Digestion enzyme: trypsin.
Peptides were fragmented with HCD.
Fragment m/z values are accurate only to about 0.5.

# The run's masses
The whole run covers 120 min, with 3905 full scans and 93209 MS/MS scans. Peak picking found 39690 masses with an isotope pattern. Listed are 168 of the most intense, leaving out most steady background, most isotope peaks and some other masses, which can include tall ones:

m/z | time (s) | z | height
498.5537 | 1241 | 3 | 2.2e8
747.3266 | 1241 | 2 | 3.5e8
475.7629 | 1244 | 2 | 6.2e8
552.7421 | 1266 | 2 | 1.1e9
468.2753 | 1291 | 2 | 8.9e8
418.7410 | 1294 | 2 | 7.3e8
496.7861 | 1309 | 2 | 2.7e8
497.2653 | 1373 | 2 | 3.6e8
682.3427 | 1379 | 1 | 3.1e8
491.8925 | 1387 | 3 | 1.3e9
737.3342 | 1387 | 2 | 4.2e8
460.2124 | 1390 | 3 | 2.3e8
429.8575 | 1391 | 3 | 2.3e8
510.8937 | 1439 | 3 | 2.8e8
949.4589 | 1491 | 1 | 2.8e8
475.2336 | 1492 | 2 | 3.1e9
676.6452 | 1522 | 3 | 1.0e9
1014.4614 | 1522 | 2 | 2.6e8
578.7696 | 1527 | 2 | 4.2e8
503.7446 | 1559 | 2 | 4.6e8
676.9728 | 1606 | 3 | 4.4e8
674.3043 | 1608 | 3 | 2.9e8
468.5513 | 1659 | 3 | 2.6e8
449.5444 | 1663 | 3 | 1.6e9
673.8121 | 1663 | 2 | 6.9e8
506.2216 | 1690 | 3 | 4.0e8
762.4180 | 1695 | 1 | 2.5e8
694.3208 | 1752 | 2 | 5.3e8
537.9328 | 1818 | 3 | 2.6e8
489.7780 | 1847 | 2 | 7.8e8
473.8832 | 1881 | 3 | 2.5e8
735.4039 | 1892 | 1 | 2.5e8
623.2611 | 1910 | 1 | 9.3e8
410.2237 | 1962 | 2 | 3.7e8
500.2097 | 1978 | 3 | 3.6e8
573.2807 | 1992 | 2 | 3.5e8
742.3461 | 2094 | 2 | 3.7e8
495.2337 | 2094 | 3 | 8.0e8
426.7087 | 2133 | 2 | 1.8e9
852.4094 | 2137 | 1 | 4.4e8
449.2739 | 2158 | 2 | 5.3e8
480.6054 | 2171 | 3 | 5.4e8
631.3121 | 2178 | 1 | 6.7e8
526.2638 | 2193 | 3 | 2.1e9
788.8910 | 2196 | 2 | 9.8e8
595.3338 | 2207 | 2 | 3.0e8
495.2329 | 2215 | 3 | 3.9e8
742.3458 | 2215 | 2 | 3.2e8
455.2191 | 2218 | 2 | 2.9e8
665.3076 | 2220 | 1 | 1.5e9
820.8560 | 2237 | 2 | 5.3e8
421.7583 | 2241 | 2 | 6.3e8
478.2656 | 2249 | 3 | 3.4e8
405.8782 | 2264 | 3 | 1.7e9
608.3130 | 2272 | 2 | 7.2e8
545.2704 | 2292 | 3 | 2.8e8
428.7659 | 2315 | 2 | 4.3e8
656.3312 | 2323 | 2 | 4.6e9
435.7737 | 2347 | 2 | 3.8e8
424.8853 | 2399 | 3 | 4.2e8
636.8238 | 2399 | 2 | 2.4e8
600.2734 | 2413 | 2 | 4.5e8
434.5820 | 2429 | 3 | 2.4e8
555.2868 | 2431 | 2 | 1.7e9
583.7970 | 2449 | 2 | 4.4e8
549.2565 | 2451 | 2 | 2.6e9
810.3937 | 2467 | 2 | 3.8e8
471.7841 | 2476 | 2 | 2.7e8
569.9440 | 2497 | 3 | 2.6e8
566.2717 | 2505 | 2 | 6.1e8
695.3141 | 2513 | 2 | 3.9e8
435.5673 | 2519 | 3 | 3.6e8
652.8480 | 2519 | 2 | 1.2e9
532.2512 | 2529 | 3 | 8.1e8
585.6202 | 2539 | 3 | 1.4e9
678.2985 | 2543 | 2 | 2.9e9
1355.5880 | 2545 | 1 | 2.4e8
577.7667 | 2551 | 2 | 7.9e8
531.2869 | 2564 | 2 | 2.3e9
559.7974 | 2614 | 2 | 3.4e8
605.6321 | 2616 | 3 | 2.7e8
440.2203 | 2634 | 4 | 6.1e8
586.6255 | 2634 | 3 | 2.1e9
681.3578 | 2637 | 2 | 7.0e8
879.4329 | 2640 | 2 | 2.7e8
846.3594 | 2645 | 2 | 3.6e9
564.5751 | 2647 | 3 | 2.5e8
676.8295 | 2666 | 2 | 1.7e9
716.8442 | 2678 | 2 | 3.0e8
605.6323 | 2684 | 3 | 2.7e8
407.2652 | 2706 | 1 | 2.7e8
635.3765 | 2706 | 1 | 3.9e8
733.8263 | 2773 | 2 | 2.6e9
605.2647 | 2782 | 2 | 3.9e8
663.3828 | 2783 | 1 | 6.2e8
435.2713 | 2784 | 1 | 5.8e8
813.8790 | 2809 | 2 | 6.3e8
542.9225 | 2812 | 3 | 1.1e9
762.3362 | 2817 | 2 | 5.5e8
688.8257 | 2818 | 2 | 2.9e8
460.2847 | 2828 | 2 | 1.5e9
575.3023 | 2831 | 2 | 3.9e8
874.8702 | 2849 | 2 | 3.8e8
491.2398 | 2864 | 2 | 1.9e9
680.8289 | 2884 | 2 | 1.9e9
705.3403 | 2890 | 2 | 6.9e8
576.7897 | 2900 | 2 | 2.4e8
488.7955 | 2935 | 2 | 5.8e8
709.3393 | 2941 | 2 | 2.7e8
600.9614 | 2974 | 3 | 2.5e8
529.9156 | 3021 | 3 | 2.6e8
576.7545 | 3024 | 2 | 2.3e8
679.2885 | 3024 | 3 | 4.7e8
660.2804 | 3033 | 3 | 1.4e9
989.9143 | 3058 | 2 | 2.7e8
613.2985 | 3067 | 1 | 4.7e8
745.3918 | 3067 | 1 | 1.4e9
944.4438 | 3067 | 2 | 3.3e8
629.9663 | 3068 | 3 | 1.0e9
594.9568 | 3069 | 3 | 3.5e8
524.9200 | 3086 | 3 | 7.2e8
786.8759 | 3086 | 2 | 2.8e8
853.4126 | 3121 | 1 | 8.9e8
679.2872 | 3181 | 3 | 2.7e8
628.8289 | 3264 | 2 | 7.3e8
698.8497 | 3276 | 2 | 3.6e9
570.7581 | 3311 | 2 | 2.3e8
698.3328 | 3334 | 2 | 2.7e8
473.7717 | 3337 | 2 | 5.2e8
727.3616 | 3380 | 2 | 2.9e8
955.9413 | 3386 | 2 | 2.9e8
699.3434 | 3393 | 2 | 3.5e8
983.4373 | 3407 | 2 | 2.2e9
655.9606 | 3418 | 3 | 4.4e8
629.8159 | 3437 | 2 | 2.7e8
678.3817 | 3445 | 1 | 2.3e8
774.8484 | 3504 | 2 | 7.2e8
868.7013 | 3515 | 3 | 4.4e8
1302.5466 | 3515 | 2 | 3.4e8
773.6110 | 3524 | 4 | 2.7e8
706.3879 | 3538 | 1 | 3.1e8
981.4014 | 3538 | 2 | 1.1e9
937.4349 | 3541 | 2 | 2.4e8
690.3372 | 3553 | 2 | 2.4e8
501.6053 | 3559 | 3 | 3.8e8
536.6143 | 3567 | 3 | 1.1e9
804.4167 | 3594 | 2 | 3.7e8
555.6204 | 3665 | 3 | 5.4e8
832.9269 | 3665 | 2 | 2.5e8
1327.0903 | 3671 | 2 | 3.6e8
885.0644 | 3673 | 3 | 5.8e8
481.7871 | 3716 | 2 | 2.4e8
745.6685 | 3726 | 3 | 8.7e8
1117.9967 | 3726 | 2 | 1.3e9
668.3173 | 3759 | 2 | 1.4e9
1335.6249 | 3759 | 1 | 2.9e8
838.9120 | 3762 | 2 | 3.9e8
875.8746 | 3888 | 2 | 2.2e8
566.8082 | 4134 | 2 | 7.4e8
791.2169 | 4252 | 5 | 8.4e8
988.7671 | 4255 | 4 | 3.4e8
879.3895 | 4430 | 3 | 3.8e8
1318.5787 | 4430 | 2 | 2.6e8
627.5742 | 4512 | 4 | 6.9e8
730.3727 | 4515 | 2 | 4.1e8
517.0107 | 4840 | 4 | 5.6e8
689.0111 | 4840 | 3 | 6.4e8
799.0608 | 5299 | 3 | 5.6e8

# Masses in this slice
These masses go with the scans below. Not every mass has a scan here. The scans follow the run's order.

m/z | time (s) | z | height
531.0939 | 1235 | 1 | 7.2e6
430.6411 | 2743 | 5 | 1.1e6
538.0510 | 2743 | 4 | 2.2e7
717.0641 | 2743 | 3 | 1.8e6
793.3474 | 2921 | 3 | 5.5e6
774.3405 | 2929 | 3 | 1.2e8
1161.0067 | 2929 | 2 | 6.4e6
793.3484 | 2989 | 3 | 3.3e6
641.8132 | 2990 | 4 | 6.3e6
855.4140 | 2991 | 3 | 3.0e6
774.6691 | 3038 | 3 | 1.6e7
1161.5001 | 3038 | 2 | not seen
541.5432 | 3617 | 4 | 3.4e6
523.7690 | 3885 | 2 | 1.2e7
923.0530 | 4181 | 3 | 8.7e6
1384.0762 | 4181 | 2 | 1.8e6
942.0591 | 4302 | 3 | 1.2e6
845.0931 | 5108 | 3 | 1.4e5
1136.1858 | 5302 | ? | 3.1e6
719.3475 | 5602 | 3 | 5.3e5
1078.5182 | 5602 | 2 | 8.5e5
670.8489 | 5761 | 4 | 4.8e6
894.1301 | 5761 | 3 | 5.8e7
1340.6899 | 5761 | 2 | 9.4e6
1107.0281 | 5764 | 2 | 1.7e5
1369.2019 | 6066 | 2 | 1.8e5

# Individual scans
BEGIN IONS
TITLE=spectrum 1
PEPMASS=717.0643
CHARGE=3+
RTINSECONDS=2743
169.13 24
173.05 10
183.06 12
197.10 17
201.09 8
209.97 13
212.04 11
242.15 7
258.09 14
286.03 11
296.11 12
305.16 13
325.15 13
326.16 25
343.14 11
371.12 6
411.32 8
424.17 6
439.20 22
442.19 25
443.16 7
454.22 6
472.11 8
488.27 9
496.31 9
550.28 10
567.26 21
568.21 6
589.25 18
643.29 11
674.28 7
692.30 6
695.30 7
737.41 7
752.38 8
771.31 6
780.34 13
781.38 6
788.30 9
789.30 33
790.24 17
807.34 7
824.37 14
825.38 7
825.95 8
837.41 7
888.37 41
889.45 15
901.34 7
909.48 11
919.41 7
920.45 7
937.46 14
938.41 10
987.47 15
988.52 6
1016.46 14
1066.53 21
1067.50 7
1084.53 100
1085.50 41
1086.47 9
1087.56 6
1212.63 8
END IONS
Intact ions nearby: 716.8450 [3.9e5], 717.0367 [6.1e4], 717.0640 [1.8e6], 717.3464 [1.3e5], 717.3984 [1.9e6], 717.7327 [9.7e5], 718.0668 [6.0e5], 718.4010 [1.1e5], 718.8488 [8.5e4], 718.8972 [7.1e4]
Rank 1: EAGLKPNNLKPVVAEFHGTK 99%
What each peak is:
ion	m/z
y3	305.16
y4	442.19
y5	589.25
y7	789.30
y8	888.37
y9	987.47
y10	1084.53
y11	1212.63
y15^2	825.95
b2	201.09
b3	258.09
b4	371.12
b8	824.37
b9	937.46
y4-H2O	424.17
y7-H2O	771.31
y10-H2O	1066.53
b2-H2O	183.06
b7-H2O	692.30
b8-NH3	807.34
b9-H2O	919.41
a2	173.05
a4	343.14
a9	909.48
y4+i	443.16
y7+i	790.24
b8+i	825.38
y8+i	889.45
b9+i	938.41
y9+i	988.52
y10+i	1085.50

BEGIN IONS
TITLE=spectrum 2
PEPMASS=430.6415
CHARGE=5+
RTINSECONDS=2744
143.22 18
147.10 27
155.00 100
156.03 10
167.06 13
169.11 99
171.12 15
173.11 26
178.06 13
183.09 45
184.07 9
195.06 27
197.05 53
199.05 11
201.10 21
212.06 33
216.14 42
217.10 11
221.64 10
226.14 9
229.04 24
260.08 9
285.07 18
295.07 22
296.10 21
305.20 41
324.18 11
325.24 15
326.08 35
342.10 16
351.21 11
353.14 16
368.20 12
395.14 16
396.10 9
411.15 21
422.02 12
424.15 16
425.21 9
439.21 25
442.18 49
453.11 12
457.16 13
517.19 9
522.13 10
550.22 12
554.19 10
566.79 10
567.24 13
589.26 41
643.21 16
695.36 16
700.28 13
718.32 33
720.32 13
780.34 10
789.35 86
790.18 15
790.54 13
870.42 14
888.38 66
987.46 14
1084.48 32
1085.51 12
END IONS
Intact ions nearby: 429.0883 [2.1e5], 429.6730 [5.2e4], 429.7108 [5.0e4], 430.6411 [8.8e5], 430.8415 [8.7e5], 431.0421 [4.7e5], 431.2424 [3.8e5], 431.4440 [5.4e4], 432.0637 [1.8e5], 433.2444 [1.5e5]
Same neutral mass as scan 1, in a different charge state and at about the same time. Recurring here: scan 1's b2, y3, y4, y5, y7, y8, y9 and y10.
Rank 1: EAGLKPNNLKPVVAEFHGTK 99%
What each peak is:
ion	m/z
y1	147.10
y3	305.20
y4	442.18
y4^2	221.64
y5	589.26
y6	718.32
y7	789.35
y7^2	395.14
y8	888.38
y9	987.46
y10	1084.48
y13^2	720.32
b2	201.10
y4-H2O	424.15
y6-H2O	700.28
y8-H2O	870.42
b2-H2O	183.09
b4-H2O	353.14
a2	173.11
y7+i	790.18
y10+i	1085.51

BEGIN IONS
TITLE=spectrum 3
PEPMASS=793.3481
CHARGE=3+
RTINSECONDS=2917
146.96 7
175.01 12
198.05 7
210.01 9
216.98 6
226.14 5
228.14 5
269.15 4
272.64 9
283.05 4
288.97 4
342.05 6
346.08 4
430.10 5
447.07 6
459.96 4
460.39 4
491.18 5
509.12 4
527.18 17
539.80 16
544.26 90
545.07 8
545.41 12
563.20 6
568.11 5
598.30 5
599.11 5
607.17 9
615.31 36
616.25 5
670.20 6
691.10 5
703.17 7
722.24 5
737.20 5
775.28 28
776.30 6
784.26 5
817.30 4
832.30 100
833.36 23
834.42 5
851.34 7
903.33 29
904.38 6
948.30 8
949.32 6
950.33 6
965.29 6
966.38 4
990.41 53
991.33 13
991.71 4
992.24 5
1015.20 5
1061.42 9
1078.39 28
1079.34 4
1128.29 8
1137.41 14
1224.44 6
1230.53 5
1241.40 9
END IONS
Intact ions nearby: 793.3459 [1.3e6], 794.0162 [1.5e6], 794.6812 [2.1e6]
Rank 1: INNC(cam)K(cam)FDEYFSAGC(cam)APGSQR 55%; INNC(cam)KFD(cam)EYFSAGC(cam)APGSQR 10%; (cam)-INNC(cam)KFDEYFSAGC(cam)APGSQR 5%
The site of the modification is ambiguous.
What each peak is, assuming the first:
ion	m/z
y1	175.01
y4	447.07
y5	544.26
y5^2	272.64
y6	615.31
y7	775.28
y8	832.30
y9	903.33
y10	990.41
y11	1137.41
b2	228.14
b3	342.05
b8	1078.39
b8^2	539.80
b9	1241.40
y4-NH3	430.10
y5-NH3	527.18
y6-NH3	598.30
b2-H2O	210.01
b5-NH3	670.20
b6-NH3	817.30
b8-NH3	1061.42
b9-NH3	1224.44
y5+i	545.07
y6+i	616.25
y7+i	776.30
y8+i	833.36
y9+i	904.38
y10+i	991.33
b8+i	1079.34

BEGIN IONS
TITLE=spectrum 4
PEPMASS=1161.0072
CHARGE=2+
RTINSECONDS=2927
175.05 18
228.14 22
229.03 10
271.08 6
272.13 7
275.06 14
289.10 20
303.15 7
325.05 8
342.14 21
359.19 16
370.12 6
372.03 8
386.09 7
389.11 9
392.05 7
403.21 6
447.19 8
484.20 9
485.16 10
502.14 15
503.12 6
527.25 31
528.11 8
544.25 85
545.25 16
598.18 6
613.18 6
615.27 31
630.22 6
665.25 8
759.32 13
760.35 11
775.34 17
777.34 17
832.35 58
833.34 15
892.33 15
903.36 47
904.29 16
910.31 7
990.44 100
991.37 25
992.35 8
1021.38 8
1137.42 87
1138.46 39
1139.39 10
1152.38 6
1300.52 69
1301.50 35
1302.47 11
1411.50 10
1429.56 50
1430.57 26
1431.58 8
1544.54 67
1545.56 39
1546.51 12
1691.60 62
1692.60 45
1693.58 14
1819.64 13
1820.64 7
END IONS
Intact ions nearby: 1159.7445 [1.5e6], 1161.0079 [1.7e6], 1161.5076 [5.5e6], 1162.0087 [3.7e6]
Rank 1: INNC(cam)KFDEYFSAGC(cam)APGSQR 99%
What each peak is:
ion	m/z
y1	175.05
y2	303.15
y4	447.19
y5	544.25
y6	615.27
y7	775.34
y8	832.35
y9	903.36
y10	990.44
y11	1137.42
y12	1300.52
y13	1429.56
y14	1544.54
y15	1691.60
y16	1819.64
y16^2	910.31
b2	228.14
b3	342.14
b4	502.14
b5	630.22
b6	777.34
b7	892.33
b8	1021.38
y5-NH3	527.25
y6-NH3	598.18
y13-H2O	1411.50
b3-NH3	325.05
b4-H2O	484.20
b4-NH3	485.16
b5-NH3	613.18
b6-H2O	759.32
b4+i	503.12
y5-NH3+i	528.11
y5+i	545.25
y8+i	833.34
y9+i	904.29
y10+i	991.37
y11+i	1138.46
y12+i	1301.50
y13+i	1430.57
y14+i	1545.56
y15+i	1692.60
y16+i	1820.64

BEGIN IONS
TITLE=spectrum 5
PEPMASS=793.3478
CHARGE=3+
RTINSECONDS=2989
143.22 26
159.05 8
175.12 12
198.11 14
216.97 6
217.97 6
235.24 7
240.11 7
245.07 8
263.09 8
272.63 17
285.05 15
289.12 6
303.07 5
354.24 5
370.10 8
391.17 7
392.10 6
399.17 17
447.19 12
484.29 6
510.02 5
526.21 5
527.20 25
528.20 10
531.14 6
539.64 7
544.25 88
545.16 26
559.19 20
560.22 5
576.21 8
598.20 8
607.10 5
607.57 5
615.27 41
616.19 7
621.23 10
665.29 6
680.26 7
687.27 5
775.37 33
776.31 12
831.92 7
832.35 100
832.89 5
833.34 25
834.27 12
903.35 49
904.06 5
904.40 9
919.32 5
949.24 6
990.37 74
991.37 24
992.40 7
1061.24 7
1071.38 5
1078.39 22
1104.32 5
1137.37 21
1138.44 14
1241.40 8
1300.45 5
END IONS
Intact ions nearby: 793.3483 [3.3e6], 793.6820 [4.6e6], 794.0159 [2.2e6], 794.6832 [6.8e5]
Against scan 4, this peptide measures about 57.02 Da heavier. Shared peaks include that scan's y4, y5, y6, y7, y8, y9, y11 and y12. Shifted by that mass: that scan's b2 to 285.05, b3 to 399.17, b4 to 559.19, b5 to 687.27, b7 to 949.24.
Rank 1: (cam)-INNC(cam)KFDEYFSAGC(cam)APGSQR 90%
What each peak is:
ion	m/z
y1	175.12
y2	303.07
y4	447.19
y5	544.25
y5^2	272.63
y6	615.27
y7	775.37
y8	832.35
y9	903.35
y11	1137.37
y12	1300.45
b2	285.05
b3	399.17
b4	559.19
b5	687.27
b7	949.24
b8	1078.39
b8^2	539.64
b9	1241.40
b9^2	621.23
y5-H2O	526.21
y5-NH3	527.20
y6-NH3	598.20
y10 or y17^2	990.37
y5-NH3+i	528.20
y5+i	545.16
y6+i	616.19
y7+i	776.31
y11+i	1138.44

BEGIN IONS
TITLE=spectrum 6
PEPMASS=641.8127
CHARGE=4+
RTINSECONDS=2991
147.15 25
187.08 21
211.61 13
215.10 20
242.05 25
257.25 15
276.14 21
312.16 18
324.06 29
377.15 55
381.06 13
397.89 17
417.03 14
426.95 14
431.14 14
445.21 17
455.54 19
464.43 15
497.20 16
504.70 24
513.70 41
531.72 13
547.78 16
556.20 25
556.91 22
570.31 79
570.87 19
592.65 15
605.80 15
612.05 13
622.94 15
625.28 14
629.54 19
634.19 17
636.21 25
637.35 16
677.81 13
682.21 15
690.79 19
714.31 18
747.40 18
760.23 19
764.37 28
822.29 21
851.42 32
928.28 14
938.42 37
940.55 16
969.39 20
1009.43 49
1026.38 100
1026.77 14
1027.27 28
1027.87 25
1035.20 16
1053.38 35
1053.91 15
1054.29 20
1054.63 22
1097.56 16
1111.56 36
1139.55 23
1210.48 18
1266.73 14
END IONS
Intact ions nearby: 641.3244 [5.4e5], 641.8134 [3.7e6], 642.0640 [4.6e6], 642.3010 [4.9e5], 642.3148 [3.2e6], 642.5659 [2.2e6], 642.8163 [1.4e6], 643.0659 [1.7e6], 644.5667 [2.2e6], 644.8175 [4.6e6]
Rank 1: KALHENEFGIASTLDSSQC(cam)VTEK 99%
What each peak is:
ion	m/z
y1	147.15
y2	276.14
y3	377.15
y5	636.21
y6	764.37
y7	851.42
y8	938.42
y9	1053.38
y11^2	634.19
y12^2	677.81
b7	822.29
b8	969.39
b9	1026.38
b9^2	513.70
b10	1139.55
b10^2	570.31
b11^2	605.80
b9-NH3	1009.43
b13-H2O^2	690.79
a10	1111.56

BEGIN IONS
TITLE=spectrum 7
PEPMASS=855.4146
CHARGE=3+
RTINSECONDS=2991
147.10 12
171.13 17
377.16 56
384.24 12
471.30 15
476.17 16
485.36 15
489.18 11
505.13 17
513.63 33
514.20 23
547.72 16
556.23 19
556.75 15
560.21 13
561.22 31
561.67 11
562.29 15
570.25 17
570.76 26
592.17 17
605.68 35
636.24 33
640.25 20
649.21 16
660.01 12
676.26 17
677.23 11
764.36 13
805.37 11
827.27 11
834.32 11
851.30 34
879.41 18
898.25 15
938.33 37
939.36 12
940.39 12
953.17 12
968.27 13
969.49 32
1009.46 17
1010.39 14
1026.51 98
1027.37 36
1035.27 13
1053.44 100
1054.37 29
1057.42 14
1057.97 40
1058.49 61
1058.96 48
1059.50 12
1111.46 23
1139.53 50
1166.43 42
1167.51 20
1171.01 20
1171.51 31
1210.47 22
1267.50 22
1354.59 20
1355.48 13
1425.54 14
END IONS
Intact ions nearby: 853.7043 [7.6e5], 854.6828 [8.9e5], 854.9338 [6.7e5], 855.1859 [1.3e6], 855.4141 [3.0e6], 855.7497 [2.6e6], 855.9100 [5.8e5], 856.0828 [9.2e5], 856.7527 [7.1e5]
The same neutral mass as scan 6, at another charge and at about the same time. The peaks in common include scan 6's b11^2, y1, y3, y5, y6, y7, y8 and y9.
Rank 1: KALHENEFGIASTLDSSQC(cam)VTEK 99%
What each peak is:
ion	m/z
y1	147.10
y3	377.16
y4	476.17
y5	636.24
y6	764.36
y7	851.30
y8	938.33
y9	1053.44
y10	1166.43
y11	1267.50
y12	1354.59
y13	1425.54
y19^2	1057.97
b8	969.49
b8^2	485.36
b9	1026.51
b9^2	513.63
b10	1139.53
b10^2	570.76
b11^2	605.68
b12^2	649.21
y7-NH3	834.32
b5-H2O	561.22
b6-NH3	676.26
b9-NH3	1009.46
b12-H2O^2	640.25
b11 or y22-NH3^2	1210.47
y8+i	939.36
b9-NH3+i	1010.39
b9+i	1027.37
y9+i	1054.37
y10+i	1167.51
y12+i	1355.48

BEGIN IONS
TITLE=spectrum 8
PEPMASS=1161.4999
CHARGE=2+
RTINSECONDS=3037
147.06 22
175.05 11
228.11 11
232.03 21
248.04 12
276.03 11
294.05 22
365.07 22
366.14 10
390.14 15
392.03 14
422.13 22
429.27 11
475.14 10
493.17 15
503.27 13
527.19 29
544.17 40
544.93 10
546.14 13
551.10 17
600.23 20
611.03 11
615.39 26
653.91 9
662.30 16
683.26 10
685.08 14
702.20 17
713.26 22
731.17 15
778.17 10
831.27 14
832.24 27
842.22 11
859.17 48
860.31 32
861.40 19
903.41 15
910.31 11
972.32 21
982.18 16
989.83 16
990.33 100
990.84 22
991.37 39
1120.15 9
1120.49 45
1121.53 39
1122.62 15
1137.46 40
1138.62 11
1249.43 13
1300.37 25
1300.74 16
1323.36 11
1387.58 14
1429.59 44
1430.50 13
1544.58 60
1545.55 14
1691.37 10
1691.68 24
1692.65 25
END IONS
Against scan 4, the neutral mass is about 0.99 Da heavier. Recurring here: scan 4's y9, y10, y11, y12, y13, y14, y15 and y16^2.
Rank 1: INN(deam)C(cam)KFDEYFSAGC(cam)APGSQR 80%; IN(deam)NC(cam)KFDEYFSAGC(cam)APGSQR 15%
The site of the modification is ambiguous.
What each peak is, assuming the first:
ion	m/z
y1	175.05
y3	390.14
y5	544.17
y6	615.39
y8	832.24
y9	903.41
y10	990.33
y11	1137.46
y12	1300.37
y13	1429.59
y14	1544.58
y15	1691.68
y16^2	910.31
b2	228.11
b4	503.27
b6	778.17
y4-H2O	429.27
y5-NH3	527.19
y10-H2O	972.32
y11-NH3	1120.49
a4	475.14
y11-NH3+i	1121.53
y11+i	1138.62
y13+i	1430.50
y14+i	1545.55
y15+i	1692.65

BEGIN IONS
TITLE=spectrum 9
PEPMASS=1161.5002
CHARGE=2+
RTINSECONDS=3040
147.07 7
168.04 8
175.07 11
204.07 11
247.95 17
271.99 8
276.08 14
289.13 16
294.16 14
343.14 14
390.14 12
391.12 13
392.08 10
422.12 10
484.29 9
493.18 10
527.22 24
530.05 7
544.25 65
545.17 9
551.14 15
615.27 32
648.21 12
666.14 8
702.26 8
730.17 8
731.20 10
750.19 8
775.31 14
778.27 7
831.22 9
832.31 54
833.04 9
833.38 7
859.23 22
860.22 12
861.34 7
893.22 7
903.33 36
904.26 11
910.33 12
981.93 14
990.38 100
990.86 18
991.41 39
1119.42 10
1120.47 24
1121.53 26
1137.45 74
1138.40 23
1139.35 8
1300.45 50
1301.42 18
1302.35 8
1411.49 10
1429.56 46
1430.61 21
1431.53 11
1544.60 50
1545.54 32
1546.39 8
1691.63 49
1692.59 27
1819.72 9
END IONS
Compared with scan 4, the neutral mass is about 0.99 Da heavier. The peaks in common include that scan's y10, y11, y12, y13, y14, y15, y16 and y16^2.
Rank 1: IN(deam)NC(cam)KFDEYFSAGC(cam)APGSQR 50%; INN(deam)C(cam)KFDEYFSAGC(cam)APGSQR 45%
The site of the modification is ambiguous.
What each peak is, assuming the first:
ion	m/z
y1	175.07
y3	390.14
y5	544.25
y6	615.27
y7	775.31
y8	832.31
y9	903.33
y10	990.38
y11	1137.45
y12	1300.45
y13	1429.56
y14	1544.60
y15	1691.63
y16	1819.72
y16^2	910.33
y17^2	990.86
b3	343.14
b6	778.27
b7	893.22
y5-NH3	527.22
y11-H2O	1119.42
y11-NH3	1120.47
y13-H2O	1411.49
a6	750.19
y5+i	545.17
y9+i	904.26
y11+i	1138.40
y12+i	1301.42
y13+i	1430.61
y14+i	1545.54
y15+i	1692.59

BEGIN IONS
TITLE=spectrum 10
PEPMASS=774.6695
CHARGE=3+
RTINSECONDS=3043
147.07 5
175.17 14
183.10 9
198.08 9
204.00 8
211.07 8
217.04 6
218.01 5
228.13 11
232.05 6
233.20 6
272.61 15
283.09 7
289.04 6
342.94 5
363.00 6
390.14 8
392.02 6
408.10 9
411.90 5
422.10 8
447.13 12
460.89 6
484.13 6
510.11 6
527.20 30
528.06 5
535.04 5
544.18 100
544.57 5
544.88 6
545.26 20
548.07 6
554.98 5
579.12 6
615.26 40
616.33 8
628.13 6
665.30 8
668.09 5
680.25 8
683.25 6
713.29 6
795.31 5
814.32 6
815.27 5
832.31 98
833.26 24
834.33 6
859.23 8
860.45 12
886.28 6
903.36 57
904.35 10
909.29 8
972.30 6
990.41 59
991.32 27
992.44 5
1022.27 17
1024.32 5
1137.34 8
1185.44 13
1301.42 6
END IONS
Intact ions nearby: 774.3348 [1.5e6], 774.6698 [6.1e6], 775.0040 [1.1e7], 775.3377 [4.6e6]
Relative to scan 4, this peptide measures about 0.99 Da heavier. Shared peaks include that scan's b2, y1, y4, y5, y6, y8, y9 and y11.
Rank 1: INN(deam)C(cam)KFDEYFSAGC(cam)APGSQR 85%
What each peak is:
ion	m/z
y1	175.17
y3	390.14
y4	447.13
y5	544.18
y5^2	272.61
y6	615.26
y8	832.31
y9	903.36
y11	1137.34
b2	228.13
b8	1022.27
b9	1185.44
y5-NH3	527.20
y8-H2O	814.32
y9-NH3	886.28
b2-NH3	211.07
y10 or y17^2	990.41
y5-NH3+i	528.06
y6+i	616.33
y8+i	833.26
y9+i	904.35

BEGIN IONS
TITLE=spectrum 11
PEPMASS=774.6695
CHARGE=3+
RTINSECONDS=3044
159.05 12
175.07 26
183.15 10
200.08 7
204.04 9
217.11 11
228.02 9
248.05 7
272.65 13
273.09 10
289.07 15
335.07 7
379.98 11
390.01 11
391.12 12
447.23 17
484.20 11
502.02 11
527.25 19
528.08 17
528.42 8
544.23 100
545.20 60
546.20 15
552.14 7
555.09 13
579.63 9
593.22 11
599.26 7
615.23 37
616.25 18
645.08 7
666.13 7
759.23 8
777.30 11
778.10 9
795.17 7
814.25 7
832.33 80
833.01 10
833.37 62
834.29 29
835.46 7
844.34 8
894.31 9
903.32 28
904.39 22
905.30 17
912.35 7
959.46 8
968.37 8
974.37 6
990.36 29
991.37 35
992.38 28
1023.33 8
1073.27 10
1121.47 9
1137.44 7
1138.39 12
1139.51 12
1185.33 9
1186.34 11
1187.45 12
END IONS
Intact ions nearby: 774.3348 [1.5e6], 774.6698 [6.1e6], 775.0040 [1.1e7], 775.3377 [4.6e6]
Same precursor as scan 10 and at about the same time. A modification may sit on another residue here, which would move the fragments between the two sites. Shared peaks include scan 10's b2, y1 and y5^2.
Rank 1: INNC(cam)KFDEYFSAGC(cam)APGSQ(deam)R 50%; INN(deam)C(cam)KFDEYFSAGC(cam)APGSQR 10%
The site of the modification is ambiguous.
What each peak is, assuming the first:
ion	m/z
y1	175.07
y3	391.12
y5	545.20
y5^2	273.09
y6	616.25
y10	991.37
y11	1138.39
b2	228.02
b6	777.30
b10^2	666.13
y5-H2O	527.25
y6-NH3	599.26
y10-NH3	974.37
b4-H2O	484.20
a2	200.08
y5+i	546.20
y10+i	992.38

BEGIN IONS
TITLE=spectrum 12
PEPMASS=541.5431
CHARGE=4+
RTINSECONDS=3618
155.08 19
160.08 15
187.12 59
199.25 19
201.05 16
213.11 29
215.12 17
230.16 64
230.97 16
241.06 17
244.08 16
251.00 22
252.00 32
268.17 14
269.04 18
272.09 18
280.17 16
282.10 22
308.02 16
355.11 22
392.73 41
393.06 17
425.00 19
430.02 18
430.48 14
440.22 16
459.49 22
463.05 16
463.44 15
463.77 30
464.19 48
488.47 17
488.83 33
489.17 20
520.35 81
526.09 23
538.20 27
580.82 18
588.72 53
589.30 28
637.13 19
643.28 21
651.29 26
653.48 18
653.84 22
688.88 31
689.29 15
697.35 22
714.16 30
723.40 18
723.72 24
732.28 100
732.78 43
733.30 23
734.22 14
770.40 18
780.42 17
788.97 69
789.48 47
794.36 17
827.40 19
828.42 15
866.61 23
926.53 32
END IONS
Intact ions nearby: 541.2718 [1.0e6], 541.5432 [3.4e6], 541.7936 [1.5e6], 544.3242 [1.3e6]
Rank 1: GGEETLLSAEHIVIATGGRPR 99%
What each peak is:
ion	m/z
y2	272.09
y6	643.28
y7	714.16
y8	827.40
y9	926.53
y10^2	520.35
y11^2	588.72
y12^2	653.48
y13^2	688.88
y14^2	732.28
y14^3	488.83
y15^2	788.97
b3	244.08
b4-H2O	355.11

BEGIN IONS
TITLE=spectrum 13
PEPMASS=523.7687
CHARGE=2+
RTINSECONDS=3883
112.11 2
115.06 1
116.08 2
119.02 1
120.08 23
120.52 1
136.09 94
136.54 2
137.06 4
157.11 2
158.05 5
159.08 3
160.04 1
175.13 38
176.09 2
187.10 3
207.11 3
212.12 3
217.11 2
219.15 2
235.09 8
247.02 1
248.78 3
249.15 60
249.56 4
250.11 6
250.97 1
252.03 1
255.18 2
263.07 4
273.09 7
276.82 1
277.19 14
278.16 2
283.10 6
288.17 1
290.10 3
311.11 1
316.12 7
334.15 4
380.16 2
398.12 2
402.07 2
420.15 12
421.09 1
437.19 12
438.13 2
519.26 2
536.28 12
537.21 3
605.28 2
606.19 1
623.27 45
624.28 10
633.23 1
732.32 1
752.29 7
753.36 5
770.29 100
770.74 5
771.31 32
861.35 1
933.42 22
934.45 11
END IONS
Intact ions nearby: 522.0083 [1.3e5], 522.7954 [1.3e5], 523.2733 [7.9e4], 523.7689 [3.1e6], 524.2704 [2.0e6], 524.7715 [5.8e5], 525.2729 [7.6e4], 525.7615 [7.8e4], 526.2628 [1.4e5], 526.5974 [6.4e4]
Rank 1: LYFSVFDR 99%
What each peak is:
ion	m/z
y1	175.13
y2	290.10
y3	437.19
y4	536.28
y5	623.27
y6	770.29
y7	933.42
b2	277.19
y1-NH3	158.05
y2-NH3	273.09
y3-NH3	420.15
y6-H2O	752.29
a2	249.15
Imm-F	120.08
Imm-Y	136.09
y3-NH3+i	421.09
y3+i	438.13
y4+i	537.21
y5+i	624.28
y7+i	934.45

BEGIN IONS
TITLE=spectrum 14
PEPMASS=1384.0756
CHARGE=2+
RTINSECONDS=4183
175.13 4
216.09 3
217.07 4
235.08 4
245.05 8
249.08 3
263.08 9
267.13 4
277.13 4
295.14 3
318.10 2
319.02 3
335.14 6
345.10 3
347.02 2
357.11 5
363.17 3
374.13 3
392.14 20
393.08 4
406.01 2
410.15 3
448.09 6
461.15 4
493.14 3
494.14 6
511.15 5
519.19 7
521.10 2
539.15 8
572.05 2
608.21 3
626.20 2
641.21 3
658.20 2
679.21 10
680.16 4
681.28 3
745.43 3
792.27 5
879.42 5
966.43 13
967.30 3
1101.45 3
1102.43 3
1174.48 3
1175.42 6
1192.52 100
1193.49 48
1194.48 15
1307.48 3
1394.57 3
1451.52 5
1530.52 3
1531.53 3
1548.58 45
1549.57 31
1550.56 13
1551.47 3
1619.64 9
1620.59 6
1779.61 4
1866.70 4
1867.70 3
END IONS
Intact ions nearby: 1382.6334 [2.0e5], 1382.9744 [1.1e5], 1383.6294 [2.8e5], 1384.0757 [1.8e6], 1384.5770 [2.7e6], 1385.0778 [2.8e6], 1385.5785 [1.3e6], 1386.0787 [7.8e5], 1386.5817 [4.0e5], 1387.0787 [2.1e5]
Rank 1: FDEFFSQSC(cam)APGSDPESSLC(cam)ALC(cam)R 98%
What each peak is:
ion	m/z
y1	175.13
y2	335.14
y3	448.09
y4	519.19
y5	679.21
y6	792.27
y7	879.42
y8	966.43
y10	1192.52
y11	1307.48
y12	1394.57
y13	1451.52
y14	1548.58
y15	1619.64
y16	1779.61
y17	1866.70
b2	263.08
b3	392.14
b4	539.15
y2-NH3	318.10
y10-H2O	1174.48
y10-NH3	1175.42
y14-H2O	1530.52
b2-H2O	245.05
b3-H2O	374.13
b4-H2O	521.10
a2	235.08
a4	511.15
a5	658.20
b3+i	393.08
y5+i	680.16
y8+i	967.30
y10+i	1193.49
y14+i	1549.57
y15+i	1620.59
y17+i	1867.70

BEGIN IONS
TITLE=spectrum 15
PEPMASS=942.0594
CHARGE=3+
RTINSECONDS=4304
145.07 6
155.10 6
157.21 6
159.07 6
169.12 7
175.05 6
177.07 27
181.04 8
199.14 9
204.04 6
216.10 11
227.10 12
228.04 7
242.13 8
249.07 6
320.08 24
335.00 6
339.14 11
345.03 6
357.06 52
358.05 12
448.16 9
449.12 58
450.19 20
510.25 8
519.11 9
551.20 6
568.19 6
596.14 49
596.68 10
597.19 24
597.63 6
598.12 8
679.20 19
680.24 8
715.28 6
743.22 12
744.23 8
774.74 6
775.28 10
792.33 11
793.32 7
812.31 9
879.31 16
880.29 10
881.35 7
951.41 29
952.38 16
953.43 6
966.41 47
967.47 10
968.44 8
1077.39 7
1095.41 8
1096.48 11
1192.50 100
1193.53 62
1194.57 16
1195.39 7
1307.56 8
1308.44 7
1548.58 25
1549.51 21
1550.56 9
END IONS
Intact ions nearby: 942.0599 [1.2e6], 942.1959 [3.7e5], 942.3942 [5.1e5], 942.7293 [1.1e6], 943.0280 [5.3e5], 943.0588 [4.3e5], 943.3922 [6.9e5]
Against scan 14, the neutral mass is about 57.02 Da heavier. Recurring here: scan 14's y4, y5, y6, y7, y8, y10, y11 and y14. Shifted by that mass: that scan's b2 to 320.08, b3 to 449.12, b4 to 596.14.
Rank 1: (cam)-FDEFFSQSC(cam)APGSDPESSLC(cam)ALC(cam)R 75%
What each peak is:
ion	m/z
y1	175.05
y2	335.00
y3	448.16
y4	519.11
y5	679.20
y6	792.33
y7	879.31
y8	966.41
y9	1095.41
y10	1192.50
y10^2	596.68
y11	1307.56
y14	1548.58
y14^2	774.74
b2	320.08
b3	449.12
b4	596.14
b5	743.22
y9-H2O	1077.39
b6-H2O	812.31
a1	177.07
a4	568.19
a5	715.28
b3+i	450.19
y5+i	680.24
y6+i	793.32
y7+i	880.29
y8+i	967.47
y10+i	1193.53
y11+i	1308.44
y14+i	1549.51

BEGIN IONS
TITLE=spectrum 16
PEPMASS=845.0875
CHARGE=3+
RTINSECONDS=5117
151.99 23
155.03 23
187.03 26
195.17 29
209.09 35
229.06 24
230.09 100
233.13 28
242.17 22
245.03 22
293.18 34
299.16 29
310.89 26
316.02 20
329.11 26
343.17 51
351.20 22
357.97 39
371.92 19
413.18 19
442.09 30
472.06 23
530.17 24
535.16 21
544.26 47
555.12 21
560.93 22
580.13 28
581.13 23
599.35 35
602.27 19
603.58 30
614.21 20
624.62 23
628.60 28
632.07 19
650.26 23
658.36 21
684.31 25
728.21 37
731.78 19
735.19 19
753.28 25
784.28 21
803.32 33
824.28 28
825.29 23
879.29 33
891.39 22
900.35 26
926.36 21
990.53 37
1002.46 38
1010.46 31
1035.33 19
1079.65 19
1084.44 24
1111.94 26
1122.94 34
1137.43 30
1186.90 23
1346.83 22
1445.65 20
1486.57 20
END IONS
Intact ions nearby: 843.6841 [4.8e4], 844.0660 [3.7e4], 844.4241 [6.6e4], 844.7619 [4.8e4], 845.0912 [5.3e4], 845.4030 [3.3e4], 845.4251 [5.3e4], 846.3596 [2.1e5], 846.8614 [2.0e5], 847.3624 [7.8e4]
Rank 1: unassigned

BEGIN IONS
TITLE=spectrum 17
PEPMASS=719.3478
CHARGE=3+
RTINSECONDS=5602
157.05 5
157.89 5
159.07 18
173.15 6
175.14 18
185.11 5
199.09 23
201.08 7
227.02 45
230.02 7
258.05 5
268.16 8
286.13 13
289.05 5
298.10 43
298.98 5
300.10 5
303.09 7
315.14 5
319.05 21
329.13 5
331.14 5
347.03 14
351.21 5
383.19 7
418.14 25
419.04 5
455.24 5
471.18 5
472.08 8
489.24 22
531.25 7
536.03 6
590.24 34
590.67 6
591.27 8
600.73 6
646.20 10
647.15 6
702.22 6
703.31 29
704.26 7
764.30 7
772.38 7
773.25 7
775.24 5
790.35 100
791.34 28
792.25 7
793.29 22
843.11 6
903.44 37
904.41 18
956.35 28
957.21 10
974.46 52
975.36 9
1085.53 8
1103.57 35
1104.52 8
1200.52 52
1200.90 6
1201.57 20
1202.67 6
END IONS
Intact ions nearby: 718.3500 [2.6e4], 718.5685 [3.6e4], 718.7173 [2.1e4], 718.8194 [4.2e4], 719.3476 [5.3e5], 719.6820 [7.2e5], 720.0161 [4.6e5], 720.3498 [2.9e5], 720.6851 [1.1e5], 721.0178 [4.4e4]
Rank 1: C(cam)WALDFYPEAISLTWQR 99%
What each peak is:
ion	m/z
y1	175.14
y2	303.09
y3	489.24
y4	590.24
y5	703.31
y6	790.35
y7	903.44
y8	974.46
y9	1103.57
y10	1200.52
y10^2	600.73
b2	347.03
b3	418.14
b4	531.25
b5	646.20
b6	793.29
b7	956.35
y1-H2O	157.05
y2-NH3	286.13
y3-H2O	471.18
y6-H2O	772.38
y9-H2O	1085.53
b2-H2O	329.13
a2	319.05
Imm-W	159.07
b3+i	419.04
y5+i	704.26
y6+i	791.34
y7+i	904.41
b7+i	957.21
y8+i	975.36
y9+i	1104.52

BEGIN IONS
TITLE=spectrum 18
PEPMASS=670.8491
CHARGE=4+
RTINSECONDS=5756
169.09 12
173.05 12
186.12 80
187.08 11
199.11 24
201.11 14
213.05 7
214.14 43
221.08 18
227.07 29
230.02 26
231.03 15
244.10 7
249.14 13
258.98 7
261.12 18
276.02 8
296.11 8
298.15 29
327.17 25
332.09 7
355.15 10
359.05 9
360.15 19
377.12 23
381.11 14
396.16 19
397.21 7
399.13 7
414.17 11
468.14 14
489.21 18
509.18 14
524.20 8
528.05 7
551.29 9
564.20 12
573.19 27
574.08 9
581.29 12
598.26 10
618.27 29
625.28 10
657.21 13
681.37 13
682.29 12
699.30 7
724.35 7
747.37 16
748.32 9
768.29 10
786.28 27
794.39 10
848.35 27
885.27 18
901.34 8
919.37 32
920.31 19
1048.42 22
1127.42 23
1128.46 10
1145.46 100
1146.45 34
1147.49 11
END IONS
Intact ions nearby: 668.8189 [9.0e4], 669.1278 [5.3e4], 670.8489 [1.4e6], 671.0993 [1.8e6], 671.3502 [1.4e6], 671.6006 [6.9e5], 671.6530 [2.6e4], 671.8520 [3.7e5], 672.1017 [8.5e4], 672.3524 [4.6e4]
Rank 1: NVLSIATITFTQFVPEATEEEVNK 99%
What each peak is:
ion	m/z
y2	261.12
y3	360.15
y4	489.21
y5	618.27
y6	747.37
y7	848.35
y8	919.37
y9	1048.42
y10	1145.46
y10^2	573.19
b2	214.14
b3	327.17
b4	414.17
b6	598.26
b7	699.30
b14^2	768.29
y2-NH3	244.10
y8-H2O	901.34
b4-H2O	396.16
b5-H2O	509.18
b7-H2O	681.37
b8-H2O	794.39
a2	186.12
b6-NH3 or b11^2	581.29
y6+i	748.32
y8+i	920.31
y10+i	1146.45

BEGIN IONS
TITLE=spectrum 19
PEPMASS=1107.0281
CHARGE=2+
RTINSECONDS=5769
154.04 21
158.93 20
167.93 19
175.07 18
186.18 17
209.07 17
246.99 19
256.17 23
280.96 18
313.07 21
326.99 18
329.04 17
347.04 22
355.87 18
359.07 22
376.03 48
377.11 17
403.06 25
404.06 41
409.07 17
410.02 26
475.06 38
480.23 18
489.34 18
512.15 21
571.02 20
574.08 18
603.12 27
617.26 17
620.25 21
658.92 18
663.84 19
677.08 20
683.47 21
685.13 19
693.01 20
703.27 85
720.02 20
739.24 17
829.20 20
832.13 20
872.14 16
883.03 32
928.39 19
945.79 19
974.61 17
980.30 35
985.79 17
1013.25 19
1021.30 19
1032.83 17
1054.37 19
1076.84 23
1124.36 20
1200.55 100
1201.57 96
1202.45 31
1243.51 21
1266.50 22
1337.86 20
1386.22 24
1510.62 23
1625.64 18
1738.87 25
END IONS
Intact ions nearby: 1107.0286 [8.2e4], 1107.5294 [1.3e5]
Relative to scan 17, the neutral mass is about 57.02 Da heavier. Recurring here: scan 17's y1, y5, y8 and y10. Moved by the same mass: scan 17's b2 to 404.06, b3 to 475.06, b7 to 1013.25.
Rank 1: (cam)-C(cam)WALDFYPEAISLTWQR 60%
What each peak is:
ion	m/z
y1	175.07
y5	703.27
y8	974.61
y10	1200.55
y13	1625.64
y14	1738.87
b2	404.06
b3	475.06
b7	1013.25
b5-H2O	685.13
a2	376.03
b12 or y12	1510.62
Imm-W	158.93

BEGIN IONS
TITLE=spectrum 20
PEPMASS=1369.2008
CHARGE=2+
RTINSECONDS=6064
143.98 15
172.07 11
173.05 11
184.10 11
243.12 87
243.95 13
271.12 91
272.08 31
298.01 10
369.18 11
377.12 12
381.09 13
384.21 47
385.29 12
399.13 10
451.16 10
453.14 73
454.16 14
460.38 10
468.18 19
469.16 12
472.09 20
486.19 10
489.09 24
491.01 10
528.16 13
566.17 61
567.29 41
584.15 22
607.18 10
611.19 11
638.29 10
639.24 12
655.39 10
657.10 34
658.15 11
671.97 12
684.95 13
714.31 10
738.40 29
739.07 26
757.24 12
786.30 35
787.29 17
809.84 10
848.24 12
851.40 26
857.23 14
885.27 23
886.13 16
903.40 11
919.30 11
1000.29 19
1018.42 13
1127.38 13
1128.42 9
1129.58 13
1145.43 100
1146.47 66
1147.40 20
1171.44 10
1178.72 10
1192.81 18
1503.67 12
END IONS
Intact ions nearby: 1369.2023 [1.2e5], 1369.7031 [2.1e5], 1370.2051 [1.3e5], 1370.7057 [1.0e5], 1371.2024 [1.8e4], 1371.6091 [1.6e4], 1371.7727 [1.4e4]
Rank 1: (cam)-NVLSIATITFTQFVPEATEEEVNK 40%
What each peak is:
ion	m/z
y4	489.09
y7	848.24
y8	919.30
y10	1145.43
b1	172.07
b2	271.12
b3	384.21
b5	584.15
b6	655.39
y4-NH3	472.09
y10-H2O	1127.38
b4-H2O	453.14
b5-H2O	566.17
b6-NH3	638.29
b7-H2O	738.40
b8-H2O	851.40
a1	143.98
a2	243.12
b3+i	385.29
y10-H2O+i	1128.42
y10+i	1146.47

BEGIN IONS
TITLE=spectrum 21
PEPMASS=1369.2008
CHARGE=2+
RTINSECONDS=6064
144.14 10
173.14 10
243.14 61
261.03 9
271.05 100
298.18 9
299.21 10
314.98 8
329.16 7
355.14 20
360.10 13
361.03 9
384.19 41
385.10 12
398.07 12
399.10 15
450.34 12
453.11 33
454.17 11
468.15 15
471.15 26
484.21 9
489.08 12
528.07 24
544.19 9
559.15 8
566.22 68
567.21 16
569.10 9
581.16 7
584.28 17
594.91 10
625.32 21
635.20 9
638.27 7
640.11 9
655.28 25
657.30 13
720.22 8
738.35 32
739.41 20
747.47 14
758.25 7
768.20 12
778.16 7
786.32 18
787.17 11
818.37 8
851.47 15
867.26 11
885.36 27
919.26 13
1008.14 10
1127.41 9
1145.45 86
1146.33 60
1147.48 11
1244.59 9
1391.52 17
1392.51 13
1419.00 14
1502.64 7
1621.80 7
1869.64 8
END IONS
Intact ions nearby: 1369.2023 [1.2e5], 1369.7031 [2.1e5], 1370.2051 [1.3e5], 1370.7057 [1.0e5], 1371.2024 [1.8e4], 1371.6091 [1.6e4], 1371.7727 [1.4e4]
Relative to scan 18, this peptide measures about 57.02 Da heavier. Shared peaks include scan 18's y2, y3, y4, y8 and y10. Moved by the same mass: that scan's b2 to 271.05, b3 to 384.19, b4 to 471.15, b6 to 655.28.
Rank 1: (cam)-NVLSIATITFTQFVPEATEEEVNK 70%
What each peak is:
ion	m/z
y2	261.03
y3	360.10
y4	489.08
y8	919.26
y10	1145.45
y11	1244.59
y12	1391.52
b2	271.05
b3	384.19
b4	471.15
b5	584.28
b6	655.28
y10-H2O	1127.41
y13-NH3	1502.64
b4-H2O	453.11
b5-H2O	566.22
b6-NH3	638.27
b7-H2O	738.35
b8-H2O	851.47
a1	144.14
a2	243.14
b3+i	385.10
y10+i	1146.33
y12+i	1392.51

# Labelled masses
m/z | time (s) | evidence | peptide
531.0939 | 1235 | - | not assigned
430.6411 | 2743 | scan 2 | EAGLKPNNLKPVVAEFHGTK
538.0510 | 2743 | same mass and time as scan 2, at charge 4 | EAGLKPNNLKPVVAEFHGTK
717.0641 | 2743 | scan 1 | EAGLKPNNLKPVVAEFHGTK
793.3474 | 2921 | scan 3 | INNC(cam)K(cam)FDEYFSAGC(cam)APGSQR (uncertain)
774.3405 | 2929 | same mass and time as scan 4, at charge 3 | INNC(cam)KFDEYFSAGC(cam)APGSQR
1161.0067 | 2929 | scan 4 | INNC(cam)KFDEYFSAGC(cam)APGSQR
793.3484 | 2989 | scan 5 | (cam)-INNC(cam)KFDEYFSAGC(cam)APGSQR
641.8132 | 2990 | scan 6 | KALHENEFGIASTLDSSQC(cam)VTEK
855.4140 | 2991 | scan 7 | KALHENEFGIASTLDSSQC(cam)VTEK
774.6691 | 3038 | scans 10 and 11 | INN(deam)C(cam)KFDEYFSAGC(cam)APGSQR
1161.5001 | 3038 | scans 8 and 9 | INN(deam)C(cam)KFDEYFSAGC(cam)APGSQR (site uncertain)
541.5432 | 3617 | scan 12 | GGEETLLSAEHIVIATGGRPR
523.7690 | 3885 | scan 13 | LYFSVFDR
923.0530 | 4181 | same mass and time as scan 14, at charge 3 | FDEFFSQSC(cam)APGSDPESSLC(cam)ALC(cam)R
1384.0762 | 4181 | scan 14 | FDEFFSQSC(cam)APGSDPESSLC(cam)ALC(cam)R
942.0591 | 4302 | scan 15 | (cam)-FDEFFSQSC(cam)APGSDPESSLC(cam)ALC(cam)R (uncertain)
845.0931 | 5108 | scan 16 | not assigned
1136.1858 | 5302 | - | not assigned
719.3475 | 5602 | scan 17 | C(cam)WALDFYPEAISLTWQR
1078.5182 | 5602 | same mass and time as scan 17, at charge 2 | C(cam)WALDFYPEAISLTWQR
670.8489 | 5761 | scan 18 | NVLSIATITFTQFVPEATEEEVNK
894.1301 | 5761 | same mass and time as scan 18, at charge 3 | NVLSIATITFTQFVPEATEEEVNK
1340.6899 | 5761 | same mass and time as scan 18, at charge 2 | NVLSIATITFTQFVPEATEEEVNK
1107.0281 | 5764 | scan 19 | (cam)-C(cam)WALDFYPEAISLTWQR (uncertain)
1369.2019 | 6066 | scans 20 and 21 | (cam)-NVLSIATITFTQFVPEATEEEVNK (uncertain)